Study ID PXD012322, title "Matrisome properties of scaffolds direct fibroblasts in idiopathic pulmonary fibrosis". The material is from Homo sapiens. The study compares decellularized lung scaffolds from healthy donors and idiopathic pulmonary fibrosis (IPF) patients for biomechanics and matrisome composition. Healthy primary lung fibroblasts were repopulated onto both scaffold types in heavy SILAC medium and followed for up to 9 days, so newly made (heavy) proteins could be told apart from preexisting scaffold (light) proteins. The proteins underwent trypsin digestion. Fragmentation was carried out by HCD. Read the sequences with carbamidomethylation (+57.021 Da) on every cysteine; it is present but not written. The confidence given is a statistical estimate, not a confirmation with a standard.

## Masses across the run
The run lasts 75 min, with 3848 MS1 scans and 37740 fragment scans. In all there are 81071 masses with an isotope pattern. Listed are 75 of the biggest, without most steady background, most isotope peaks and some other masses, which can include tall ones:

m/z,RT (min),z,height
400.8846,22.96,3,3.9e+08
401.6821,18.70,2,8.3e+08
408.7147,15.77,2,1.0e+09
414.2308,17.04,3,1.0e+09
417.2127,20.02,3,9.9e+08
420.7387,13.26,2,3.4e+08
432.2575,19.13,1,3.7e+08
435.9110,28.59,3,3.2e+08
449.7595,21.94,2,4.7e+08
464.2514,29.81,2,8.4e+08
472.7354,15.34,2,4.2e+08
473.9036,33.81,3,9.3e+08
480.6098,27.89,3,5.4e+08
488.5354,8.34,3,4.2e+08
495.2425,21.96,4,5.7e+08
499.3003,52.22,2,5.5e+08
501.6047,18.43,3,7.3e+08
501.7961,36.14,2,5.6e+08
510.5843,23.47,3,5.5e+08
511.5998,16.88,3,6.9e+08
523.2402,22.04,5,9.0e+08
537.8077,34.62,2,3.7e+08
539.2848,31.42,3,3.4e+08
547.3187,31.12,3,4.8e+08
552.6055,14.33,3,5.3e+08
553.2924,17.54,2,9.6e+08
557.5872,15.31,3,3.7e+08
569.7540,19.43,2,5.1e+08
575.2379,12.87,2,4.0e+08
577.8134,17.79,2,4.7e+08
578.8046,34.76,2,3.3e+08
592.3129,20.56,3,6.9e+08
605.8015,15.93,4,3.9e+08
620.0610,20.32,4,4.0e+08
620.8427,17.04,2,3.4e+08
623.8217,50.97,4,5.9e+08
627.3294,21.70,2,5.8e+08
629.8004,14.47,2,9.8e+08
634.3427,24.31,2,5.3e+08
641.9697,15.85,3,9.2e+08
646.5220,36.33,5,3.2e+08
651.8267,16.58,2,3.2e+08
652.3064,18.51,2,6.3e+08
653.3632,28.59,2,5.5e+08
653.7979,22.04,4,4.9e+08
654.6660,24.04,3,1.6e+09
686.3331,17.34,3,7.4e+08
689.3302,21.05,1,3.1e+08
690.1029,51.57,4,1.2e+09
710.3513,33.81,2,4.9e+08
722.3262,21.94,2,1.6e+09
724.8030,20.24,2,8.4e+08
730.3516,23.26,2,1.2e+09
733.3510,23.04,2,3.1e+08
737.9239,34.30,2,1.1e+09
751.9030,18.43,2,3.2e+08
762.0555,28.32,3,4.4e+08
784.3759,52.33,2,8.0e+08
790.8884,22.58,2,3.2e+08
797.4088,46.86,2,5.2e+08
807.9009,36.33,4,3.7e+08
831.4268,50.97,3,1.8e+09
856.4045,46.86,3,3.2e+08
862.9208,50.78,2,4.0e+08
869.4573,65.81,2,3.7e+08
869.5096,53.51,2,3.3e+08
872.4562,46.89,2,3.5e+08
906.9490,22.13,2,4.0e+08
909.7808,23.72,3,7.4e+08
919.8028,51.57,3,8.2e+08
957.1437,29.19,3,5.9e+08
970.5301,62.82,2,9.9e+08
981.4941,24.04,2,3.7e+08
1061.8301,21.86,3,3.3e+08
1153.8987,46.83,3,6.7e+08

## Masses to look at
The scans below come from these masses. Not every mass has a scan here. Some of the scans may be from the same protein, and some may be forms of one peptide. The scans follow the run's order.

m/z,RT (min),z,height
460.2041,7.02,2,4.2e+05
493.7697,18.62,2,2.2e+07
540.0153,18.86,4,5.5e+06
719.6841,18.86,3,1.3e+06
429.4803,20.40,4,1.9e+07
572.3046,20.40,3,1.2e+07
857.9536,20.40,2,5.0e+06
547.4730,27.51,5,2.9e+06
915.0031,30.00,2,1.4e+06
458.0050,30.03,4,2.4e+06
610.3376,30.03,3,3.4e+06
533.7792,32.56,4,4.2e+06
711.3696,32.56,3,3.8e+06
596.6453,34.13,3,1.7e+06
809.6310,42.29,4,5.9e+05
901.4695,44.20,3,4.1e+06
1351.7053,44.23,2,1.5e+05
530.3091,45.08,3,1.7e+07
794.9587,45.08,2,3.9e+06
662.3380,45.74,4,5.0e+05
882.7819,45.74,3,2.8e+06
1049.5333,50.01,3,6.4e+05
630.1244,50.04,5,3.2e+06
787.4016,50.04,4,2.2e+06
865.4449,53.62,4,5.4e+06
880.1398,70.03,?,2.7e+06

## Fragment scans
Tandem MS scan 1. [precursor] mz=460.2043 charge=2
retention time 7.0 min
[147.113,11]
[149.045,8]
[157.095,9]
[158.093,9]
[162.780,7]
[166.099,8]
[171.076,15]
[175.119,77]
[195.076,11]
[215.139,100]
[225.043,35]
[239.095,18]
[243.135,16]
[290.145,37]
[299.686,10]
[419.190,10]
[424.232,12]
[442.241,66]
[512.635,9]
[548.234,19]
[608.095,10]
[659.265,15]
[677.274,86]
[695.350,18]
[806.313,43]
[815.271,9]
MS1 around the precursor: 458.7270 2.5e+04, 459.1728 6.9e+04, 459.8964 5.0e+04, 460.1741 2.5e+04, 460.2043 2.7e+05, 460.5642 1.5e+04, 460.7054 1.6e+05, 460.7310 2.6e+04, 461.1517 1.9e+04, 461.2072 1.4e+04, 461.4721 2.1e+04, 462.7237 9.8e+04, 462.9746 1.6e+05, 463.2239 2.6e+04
Potential peptides:
- LEEEEDR, secure
Peak annotations:
- 175.119: y1
- 290.145: y2
- 419.190: y3
- 548.234: y4
- 677.274: y5
- 806.313: y6
- 243.135: b2
- 158.093: y1-NH3
- 659.265: y5-H2O
- 215.139: a2

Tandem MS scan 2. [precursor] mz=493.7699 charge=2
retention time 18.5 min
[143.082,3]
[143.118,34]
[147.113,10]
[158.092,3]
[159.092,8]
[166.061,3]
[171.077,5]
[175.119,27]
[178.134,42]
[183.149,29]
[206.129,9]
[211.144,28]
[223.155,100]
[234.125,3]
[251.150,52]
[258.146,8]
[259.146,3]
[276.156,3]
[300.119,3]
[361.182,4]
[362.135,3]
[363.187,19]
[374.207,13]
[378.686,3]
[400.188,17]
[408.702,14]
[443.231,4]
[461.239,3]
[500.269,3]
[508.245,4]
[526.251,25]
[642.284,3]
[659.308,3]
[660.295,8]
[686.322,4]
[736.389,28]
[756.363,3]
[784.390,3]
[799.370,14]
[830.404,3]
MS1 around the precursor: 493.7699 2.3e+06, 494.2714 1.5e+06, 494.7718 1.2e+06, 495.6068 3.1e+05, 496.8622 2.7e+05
Potential peptides:
- HLPIYSEK, secure
Peak annotations:
- 147.113: y1
- 276.156: y2
- 363.187: y3
- 526.251: y4
- 736.389: y6
- 251.150: b2
- 258.146: y2-H2O
- 508.245: y4-H2O
- 223.155: a2
- 183.149: int. LP-CO
- 211.144: int. LP
- 374.207: int. PIY
- 461.239: int. PIYS

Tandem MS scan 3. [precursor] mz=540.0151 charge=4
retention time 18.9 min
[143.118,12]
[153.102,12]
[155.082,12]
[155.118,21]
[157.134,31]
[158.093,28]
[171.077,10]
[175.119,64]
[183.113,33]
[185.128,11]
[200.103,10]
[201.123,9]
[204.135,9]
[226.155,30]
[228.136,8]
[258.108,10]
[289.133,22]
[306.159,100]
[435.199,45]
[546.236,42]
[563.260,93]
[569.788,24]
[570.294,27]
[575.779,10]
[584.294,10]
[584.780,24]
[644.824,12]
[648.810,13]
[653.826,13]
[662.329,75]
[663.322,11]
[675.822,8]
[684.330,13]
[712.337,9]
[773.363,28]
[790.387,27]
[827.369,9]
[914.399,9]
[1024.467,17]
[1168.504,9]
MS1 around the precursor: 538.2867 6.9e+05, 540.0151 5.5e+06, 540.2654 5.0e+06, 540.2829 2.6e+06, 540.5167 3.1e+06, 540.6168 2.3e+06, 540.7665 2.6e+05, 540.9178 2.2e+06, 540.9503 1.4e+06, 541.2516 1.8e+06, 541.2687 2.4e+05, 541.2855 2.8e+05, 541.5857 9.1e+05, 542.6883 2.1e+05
Potential peptides:
- KALDEETRSHEAQVQEMR, probable
Peak annotations:
- 175.119: y1
- 306.159: y2
- 435.199: y3
- 563.260: y4
- 662.329: y5
- 790.387: y6
- 584.294: b10^2+
- 648.810: b11^2+
- 684.330: b12^2+
- 158.093: y1-NH3
- 289.133: y2-NH3
- 546.236: y4-NH3
- 773.363: y6-NH3
- 914.399: y15-NH3^2+
- 183.113: b2-NH3
- 575.779: b10-NH3^2+
- 675.822: b12-NH3^2+
- 157.134: int. AL-CO
- 185.128: int. AL
- 200.103: int. AQ
- 228.136: int. QV
- 258.108: int. QE

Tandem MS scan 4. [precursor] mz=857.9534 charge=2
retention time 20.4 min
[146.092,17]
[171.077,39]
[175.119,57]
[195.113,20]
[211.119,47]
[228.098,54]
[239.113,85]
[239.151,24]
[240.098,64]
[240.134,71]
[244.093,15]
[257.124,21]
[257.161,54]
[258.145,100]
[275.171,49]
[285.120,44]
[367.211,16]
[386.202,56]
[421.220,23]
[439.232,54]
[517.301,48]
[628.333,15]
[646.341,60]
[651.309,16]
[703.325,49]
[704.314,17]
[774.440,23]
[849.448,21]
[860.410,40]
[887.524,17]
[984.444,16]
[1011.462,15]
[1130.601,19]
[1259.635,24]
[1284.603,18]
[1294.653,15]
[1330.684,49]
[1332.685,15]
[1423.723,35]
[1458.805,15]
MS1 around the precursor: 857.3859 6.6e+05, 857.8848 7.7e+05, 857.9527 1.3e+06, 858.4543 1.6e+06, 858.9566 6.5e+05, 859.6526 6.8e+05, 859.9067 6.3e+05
Potential peptides:
- QQKAENELKELEQK, secure
Peak annotations:
- 275.171: y2
- 517.301: y4
- 646.341: y5
- 774.440: y6
- 887.524: y7
- 1130.601: y9
- 1259.635: y10
- 1330.684: y11
- 1458.805: y12
- 257.124: b2
- 257.161: y2-H2O
- 258.145: y2-NH3
- 386.202: y3-H2O
- 628.333: y5-H2O
- 239.113: b2-H2O
- 240.098: b2-NH3
- 367.211: b3-H2O
- 439.232: b4-NH3
- 1294.653: b11-NH3
- 1423.723: b12-NH3
- 849.448: precursor-NH3^2+
- 244.093: int. EN

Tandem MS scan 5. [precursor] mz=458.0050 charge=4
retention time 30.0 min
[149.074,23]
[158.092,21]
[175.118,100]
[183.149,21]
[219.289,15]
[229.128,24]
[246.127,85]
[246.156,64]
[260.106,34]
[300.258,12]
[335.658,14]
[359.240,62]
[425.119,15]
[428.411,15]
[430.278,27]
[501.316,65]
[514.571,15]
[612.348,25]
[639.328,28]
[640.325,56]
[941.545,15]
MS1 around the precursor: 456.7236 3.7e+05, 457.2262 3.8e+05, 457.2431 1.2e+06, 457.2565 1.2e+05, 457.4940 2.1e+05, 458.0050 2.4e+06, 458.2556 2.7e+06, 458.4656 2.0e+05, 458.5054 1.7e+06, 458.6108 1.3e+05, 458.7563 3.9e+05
Potential peptides:
- MQLAKKEEELQAALAR, probable
Peak annotations:
- 175.118: y1
- 246.156: y2
- 359.240: y3
- 430.278: y4
- 501.316: y5
- 260.106: b2
- 158.092: y1-NH3
- 229.128: y2-NH3
- 612.348: y6-NH3

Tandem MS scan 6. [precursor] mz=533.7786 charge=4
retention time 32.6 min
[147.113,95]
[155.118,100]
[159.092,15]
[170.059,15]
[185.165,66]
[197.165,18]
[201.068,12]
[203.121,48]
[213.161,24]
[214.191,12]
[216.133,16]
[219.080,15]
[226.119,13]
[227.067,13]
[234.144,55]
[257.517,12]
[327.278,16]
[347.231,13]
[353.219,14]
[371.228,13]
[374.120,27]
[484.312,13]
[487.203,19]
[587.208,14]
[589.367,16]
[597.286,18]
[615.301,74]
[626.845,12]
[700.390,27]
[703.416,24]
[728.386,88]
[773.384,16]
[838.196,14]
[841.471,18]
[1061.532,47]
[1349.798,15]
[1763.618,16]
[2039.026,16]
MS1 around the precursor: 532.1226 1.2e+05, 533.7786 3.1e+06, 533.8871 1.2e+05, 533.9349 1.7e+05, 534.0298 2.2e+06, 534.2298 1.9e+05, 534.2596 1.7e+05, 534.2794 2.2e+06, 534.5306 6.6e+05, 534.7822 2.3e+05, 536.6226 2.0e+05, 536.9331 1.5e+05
Potential peptides:
- KLEDEILVMDDQNNKLSK, secure
Peak annotations:
- 147.113: y1
- 234.144: y2
- 347.231: y3
- 589.367: y5
- 703.416: y6
- 1061.532: y9
- 371.228: b3
- 615.301: b5
- 728.386: b6
- 841.471: b7
- 216.133: y2-H2O
- 353.219: b3-H2O
- 597.286: b5-H2O
- 214.191: a2
- 700.390: a6
- 185.165: int. LV-CO
- 213.161: int. LV
- 374.120: int. EDE
- 487.203: int. LEDE

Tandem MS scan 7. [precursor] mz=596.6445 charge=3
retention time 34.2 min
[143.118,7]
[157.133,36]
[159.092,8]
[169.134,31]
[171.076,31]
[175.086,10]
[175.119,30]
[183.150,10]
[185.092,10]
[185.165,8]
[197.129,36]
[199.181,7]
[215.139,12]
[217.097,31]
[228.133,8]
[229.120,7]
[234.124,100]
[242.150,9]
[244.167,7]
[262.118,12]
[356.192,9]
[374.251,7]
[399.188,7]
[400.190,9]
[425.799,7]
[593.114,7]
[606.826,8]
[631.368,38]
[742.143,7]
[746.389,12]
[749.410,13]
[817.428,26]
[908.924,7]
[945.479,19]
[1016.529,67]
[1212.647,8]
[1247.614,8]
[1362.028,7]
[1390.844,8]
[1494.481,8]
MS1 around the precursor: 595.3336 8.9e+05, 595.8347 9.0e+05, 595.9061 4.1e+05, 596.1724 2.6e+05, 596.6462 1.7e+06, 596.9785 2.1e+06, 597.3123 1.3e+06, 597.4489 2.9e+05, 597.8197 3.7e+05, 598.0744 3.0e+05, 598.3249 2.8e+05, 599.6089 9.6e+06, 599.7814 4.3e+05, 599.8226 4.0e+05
Potential peptides:
- NFINSPVAQADWAAKR, secure
Peak annotations:
- 175.119: y1
- 374.251: y3
- 631.368: y5
- 746.389: y6
- 817.428: y7
- 945.479: y8
- 1016.529: y9
- 1212.647: y11
- 606.826: y11^2+
- 262.118: b2
- 234.124: a2
- 169.134: int. PV-CO
- 185.092: int. SP
- 197.129: int. PV
- 228.133: int. IN
- 159.092: W immonium

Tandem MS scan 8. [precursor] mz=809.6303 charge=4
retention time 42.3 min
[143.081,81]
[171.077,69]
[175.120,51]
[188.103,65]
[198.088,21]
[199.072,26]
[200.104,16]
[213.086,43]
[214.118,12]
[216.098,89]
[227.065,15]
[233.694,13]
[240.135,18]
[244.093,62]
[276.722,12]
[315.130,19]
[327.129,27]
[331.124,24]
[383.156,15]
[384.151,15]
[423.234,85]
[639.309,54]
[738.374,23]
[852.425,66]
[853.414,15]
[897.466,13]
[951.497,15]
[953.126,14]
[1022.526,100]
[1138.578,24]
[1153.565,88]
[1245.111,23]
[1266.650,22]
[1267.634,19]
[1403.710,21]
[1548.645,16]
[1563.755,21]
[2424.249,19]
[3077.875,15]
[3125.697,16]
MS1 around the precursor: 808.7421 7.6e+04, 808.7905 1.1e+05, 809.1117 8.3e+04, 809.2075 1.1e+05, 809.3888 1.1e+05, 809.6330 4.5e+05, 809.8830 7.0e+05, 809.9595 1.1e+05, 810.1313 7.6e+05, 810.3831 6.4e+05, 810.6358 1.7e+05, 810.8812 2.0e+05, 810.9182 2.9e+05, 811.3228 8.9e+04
Potential peptides:
- NTDQASMPDNTAAQKVCHLMGINVTDFTR, probable
Peak annotations:
- 175.120: y1
- 423.234: y3
- 639.309: y5
- 738.374: y6
- 852.425: y7
- 1022.526: y9
- 1153.565: y10
- 1266.650: y11
- 1403.710: y12
- 216.098: b2
- 331.124: b3
- 198.088: b2-H2O
- 199.072: b2-NH3
- 188.103: a2
- 143.081: int. AA
- 200.104: int. QA
- 213.086: int. PD
- 214.118: int. NV
- 244.093: int. DQ
- 315.130: int. DQA
- 327.129: int. PDN

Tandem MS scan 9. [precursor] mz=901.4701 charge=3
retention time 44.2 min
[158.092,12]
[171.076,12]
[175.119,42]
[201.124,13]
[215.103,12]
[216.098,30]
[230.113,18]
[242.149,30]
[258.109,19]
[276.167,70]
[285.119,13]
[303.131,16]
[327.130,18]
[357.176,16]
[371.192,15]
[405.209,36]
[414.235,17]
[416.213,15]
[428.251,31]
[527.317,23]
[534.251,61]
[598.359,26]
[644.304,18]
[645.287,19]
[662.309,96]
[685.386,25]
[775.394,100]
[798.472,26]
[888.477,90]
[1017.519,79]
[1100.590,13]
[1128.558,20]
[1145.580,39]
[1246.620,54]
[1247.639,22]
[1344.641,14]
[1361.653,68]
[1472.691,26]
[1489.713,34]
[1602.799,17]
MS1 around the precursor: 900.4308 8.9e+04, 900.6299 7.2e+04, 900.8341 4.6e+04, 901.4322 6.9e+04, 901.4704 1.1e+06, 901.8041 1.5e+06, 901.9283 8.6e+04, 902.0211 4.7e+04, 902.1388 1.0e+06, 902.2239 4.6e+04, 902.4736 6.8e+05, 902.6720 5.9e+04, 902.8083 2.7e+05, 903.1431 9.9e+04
Potential peptides:
- LAKDVASLSSQLQDTQELLQEETR, secure
Peak annotations:
- 175.119: y1
- 276.167: y2
- 405.209: y3
- 534.251: y4
- 662.309: y5
- 775.394: y6
- 888.477: y7
- 1017.519: y8
- 1145.580: y9
- 1246.620: y10
- 1361.653: y11
- 1489.713: y12
- 1602.799: y13
- 428.251: b4
- 527.317: b5
- 598.359: b6
- 685.386: b7
- 798.472: b8
- 1100.590: b11
- 158.092: y1-NH3
- 644.304: y5-H2O
- 645.287: y5-NH3
- 1128.558: y9-NH3
- 1472.691: y12-NH3
- 201.124: int. SL
- 215.103: int. DV
- 216.098: int. SQ
- 230.113: int. TQ
- 242.149: int. QL
- 258.109: int. QE
- 285.119: int. SSQ-H2O
- 303.131: int. SSQ
- 357.176: int. LQD
- 371.192: int. QEL
- 414.235: int. AKDV
- 416.213: int. LSSQ

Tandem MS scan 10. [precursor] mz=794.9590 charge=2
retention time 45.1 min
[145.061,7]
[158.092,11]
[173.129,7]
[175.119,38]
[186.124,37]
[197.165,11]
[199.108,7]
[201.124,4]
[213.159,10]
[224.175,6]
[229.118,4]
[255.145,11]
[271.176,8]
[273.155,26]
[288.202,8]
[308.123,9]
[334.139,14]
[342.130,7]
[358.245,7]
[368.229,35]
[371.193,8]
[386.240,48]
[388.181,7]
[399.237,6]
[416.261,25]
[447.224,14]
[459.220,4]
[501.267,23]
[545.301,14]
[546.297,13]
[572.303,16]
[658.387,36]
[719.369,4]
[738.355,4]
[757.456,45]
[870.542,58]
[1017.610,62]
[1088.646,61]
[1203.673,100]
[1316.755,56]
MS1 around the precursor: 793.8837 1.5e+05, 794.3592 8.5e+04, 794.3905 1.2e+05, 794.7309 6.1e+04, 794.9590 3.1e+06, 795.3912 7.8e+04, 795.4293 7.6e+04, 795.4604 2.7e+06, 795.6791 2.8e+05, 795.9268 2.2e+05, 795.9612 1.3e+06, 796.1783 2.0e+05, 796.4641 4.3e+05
Potential peptides:
- SGKLDAFLVLEQLR, secure
Peak annotations:
- 175.119: y1
- 288.202: y2
- 416.261: y3
- 545.301: y4
- 658.387: y5
- 757.456: y6
- 870.542: y7
- 1017.610: y8
- 1088.646: y9
- 1203.673: y10
- 1316.755: y11
- 145.061: b2
- 273.155: b3
- 386.240: b4
- 501.267: b5
- 572.303: b6
- 719.369: b7
- 158.092: y1-NH3
- 271.176: y2-NH3
- 399.237: y3-NH3
- 255.145: b3-H2O
- 368.229: b4-H2O
- 358.245: a4
- 186.124: int. GK
- 201.124: int. LD-CO
- 213.159: int. LV
- 229.118: int. LD
- 334.139: int. DAF
- 371.193: int. LEQ
- 447.224: int. LDAF

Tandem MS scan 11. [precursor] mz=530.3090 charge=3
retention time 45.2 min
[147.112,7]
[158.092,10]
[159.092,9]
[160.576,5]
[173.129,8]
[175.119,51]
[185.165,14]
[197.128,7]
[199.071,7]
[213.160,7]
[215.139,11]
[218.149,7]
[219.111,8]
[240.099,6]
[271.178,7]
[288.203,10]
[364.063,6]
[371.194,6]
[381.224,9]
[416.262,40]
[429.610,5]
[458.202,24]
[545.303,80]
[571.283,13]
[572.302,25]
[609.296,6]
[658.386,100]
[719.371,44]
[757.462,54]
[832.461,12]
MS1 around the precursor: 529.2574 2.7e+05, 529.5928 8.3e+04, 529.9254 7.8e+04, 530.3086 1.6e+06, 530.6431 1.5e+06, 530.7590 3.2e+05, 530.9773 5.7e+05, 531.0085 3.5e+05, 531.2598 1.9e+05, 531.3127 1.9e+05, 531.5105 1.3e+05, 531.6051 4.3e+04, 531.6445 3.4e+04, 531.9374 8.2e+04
Same neutral mass as scan 10, at another charge and at about the same time. Shared peaks include scan 10's b6, b7, y1, y2, y3, y4, y5 and y6.
Potential peptides:
- SGKLDAFLVLEQLR, secure
Peak annotations:
- 175.119: y1
- 288.203: y2
- 416.262: y3
- 545.303: y4
- 658.386: y5
- 757.462: y6
- 572.302: b6
- 719.371: b7
- 832.461: b8
- 158.092: y1-NH3
- 271.178: y2-NH3
- 185.165: int. LV-CO
- 213.160: int. LV
- 219.111: int. AF
- 371.194: int. LEQ

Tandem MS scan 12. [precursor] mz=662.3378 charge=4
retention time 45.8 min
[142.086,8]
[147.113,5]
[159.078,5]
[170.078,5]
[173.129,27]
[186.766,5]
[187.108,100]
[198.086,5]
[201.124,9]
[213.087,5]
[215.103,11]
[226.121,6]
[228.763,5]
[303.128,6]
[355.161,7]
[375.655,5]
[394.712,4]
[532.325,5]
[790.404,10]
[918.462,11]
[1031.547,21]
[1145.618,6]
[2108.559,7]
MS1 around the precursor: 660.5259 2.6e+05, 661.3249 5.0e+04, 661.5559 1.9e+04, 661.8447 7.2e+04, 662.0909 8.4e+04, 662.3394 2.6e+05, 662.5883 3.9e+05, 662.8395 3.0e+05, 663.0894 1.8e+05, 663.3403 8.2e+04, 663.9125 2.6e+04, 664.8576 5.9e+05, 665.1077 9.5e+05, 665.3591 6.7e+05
Potential peptides:
- DVASLSSQLQDTQELLQEETRQK, probable
Peak annotations:
- 147.113: y1
- 532.325: y4
- 790.404: y6
- 918.462: y7
- 1031.547: y8
- 215.103: b2
- 355.161: b4-H2O
- 187.108: a2
- 159.078: int. AS
- 173.129: int. SL-CO
- 201.124: int. SL
- 303.128: int. SSQ

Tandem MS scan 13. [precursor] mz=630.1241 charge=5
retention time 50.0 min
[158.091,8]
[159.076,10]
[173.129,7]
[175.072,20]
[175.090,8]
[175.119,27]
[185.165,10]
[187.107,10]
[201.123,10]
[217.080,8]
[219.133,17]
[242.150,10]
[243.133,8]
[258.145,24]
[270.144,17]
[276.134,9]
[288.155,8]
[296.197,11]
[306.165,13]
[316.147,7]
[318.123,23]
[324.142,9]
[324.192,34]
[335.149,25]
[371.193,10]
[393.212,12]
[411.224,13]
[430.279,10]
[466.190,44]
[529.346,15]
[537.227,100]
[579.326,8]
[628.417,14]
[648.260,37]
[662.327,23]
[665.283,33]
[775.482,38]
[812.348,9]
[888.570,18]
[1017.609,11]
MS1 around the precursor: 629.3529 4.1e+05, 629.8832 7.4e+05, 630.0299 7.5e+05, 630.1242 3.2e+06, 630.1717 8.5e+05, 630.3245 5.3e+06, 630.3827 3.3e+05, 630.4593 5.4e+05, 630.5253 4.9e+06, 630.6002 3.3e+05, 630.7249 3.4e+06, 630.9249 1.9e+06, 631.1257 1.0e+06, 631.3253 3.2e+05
Potential peptides:
- TGVLAHLEEERDLKITDVIMAFQAMCR, probable
Peak annotations:
- 175.119: y1
- 335.149: y2
- 466.190: y3
- 537.227: y4
- 665.283: y5
- 812.348: y6
- 159.076: b2
- 258.145: b3
- 579.326: b6
- 158.091: y1-NH3
- 318.123: y2-NH3
- 648.260: y5-NH3
- 217.080: int. TD
- 243.133: int. LE
- 276.134: int. FQ
- 316.147: int. TDV
Apparently also in the isolation window: AGIEIFVVVVGR [z=2] - b3 242.150, b4 371.193, y4 430.279, y5 529.346, y6 628.417, y7 775.482, y8 888.570, y9 1017.609

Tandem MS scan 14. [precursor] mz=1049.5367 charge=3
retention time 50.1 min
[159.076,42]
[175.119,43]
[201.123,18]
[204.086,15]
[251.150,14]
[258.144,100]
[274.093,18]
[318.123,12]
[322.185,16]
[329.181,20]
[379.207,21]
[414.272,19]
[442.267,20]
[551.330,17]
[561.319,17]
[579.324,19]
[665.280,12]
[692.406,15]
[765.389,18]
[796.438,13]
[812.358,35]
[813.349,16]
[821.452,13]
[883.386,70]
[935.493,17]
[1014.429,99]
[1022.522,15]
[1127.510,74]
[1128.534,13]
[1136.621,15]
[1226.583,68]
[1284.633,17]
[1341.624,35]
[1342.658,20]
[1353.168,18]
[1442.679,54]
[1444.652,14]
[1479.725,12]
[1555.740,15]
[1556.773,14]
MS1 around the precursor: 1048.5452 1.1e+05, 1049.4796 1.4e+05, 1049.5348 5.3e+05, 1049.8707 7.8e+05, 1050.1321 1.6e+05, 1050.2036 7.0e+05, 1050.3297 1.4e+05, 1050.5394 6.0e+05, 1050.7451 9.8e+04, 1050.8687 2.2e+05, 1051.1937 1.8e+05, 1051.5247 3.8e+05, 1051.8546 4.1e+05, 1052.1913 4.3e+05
Same neutral mass as scan 13, in a different charge state and at about the same time. The peaks in common include that scan's b2, b3, b6, y1, y5 and y6.
Potential peptides:
- TGVLAHLEEERDLKITDVIMAFQAMCR, secure
Peak annotations:
- 175.119: y1
- 665.280: y5
- 812.358: y6
- 883.386: y7
- 1014.429: y8
- 1127.510: y9
- 1226.583: y10
- 1341.624: y11
- 1442.679: y12
- 1555.740: y13
- 1284.633: y21^2+
- 1353.168: y22^2+
- 159.076: b2
- 258.144: b3
- 442.267: b5
- 579.324: b6
- 692.406: b7
- 821.452: b8
- 796.438: b14^2+
- 318.123: y2-NH3
- 561.319: b6-H2O
- 414.272: a5
- 551.330: a6
- 251.150: int. HL
- 322.185: int. LAH

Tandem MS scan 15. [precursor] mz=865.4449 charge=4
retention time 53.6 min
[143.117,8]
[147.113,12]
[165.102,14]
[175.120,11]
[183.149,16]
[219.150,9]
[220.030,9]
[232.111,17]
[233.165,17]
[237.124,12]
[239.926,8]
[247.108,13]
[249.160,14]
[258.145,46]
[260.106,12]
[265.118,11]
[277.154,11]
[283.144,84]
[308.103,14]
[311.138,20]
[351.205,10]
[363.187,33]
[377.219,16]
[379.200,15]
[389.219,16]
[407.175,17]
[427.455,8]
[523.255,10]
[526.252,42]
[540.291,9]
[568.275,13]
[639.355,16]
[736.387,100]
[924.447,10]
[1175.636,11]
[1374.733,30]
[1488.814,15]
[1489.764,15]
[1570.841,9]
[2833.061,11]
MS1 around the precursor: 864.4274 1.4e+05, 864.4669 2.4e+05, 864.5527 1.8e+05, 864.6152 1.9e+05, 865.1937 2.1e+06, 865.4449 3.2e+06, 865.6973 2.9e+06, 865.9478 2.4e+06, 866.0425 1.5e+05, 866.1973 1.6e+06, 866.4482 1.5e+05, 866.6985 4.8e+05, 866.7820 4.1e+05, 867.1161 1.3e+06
Potential peptides:
- YFSGLIYTYSGLFCVVVNPYKHLPIYSEK as its M+1 isotope, uncertain
- YFSGLIYTYSGLFCVVVN[+0.9840]PYKHLPIYSEK, outside chance
Peak annotations for the first candidate:
- 147.113: y1
- 363.187: y3
- 526.252: y4
- 736.387: y6
- 639.355: y10^2+
- 1374.733: y11
- 311.138: b2
- 568.275: b5
- 258.145: y2-H2O
- 1570.841: y13-NH3
- 283.144: a2
- 232.111: int. CV-CO
- 237.124: int. YT-CO
- 247.108: int. YT-H2O
- 249.160: int. IY-CO
- 260.106: int. CV
- 265.118: int. YT
- 277.154: int. IY
- 308.103: int. FC
- 389.219: int. PYK
- 407.175: int. FCV

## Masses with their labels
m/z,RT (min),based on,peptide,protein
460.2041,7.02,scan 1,LEEEEDR,MYH11
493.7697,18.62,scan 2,HLPIYSEK,MYH11
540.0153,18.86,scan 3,KALDEETRSHEAQVQEMR,MYH11
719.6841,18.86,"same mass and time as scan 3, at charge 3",KALDEETRSHEAQVQEMR,MYH11
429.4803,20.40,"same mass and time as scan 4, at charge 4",QQKAENELKELEQK,MYH11
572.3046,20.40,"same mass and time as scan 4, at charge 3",QQKAENELKELEQK,MYH11
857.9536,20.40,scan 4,QQKAENELKELEQK,MYH11
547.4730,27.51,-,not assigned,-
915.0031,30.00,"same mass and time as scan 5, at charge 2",MQLAKKEEELQAALAR,MYH11 (or a close relative)
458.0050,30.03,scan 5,MQLAKKEEELQAALAR,MYH11 (or a close relative)
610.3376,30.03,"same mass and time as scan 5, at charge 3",MQLAKKEEELQAALAR,MYH11 (or a close relative)
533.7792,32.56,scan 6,KLEDEILVMDDQNNKLSK,MYH11
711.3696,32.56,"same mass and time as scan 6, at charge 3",KLEDEILVMDDQNNKLSK,MYH11
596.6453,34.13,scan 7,NFINSPVAQADWAAKR,MYH11
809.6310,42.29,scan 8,NTDQASMPDNTAAQKVCHLMGINVTDFTR,MYH11
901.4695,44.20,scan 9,LAKDVASLSSQLQDTQELLQEETR,MYH11
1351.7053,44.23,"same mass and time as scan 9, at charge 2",LAKDVASLSSQLQDTQELLQEETR,MYH11
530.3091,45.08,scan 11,SGKLDAFLVLEQLR,MYH11
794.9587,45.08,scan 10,SGKLDAFLVLEQLR,MYH11
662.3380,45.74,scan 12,DVASLSSQLQDTQELLQEETRQK,MYH11
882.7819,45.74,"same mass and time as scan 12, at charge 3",DVASLSSQLQDTQELLQEETRQK,MYH11
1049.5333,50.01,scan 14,TGVLAHLEEERDLKITDVIMAFQAMCR,MYH11
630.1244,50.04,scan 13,TGVLAHLEEERDLKITDVIMAFQAMCR,MYH11
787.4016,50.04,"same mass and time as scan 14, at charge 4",TGVLAHLEEERDLKITDVIMAFQAMCR,MYH11
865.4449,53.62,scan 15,YFSGLIYTYSGLFCVVVNPYKHLPIYSEK as its M+1 isotope (uncertain),MYH11
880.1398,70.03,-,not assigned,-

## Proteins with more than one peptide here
- Scans 1, 2, 3, 4, 5, 6, 7, 8, 9, 10, 11, 12, 13, 14 and 15: 13 peptides of Myosin-11 (MYH11, P35749). These scans cover residues 19-34, 109-137, 366-394, 687-700, 772-798, 868-881, 931-937, 982-999, 1083-1098, 1181-1198 and 1306-1331 of its 1972 residues. 1 of the peptides could also come from a close relative.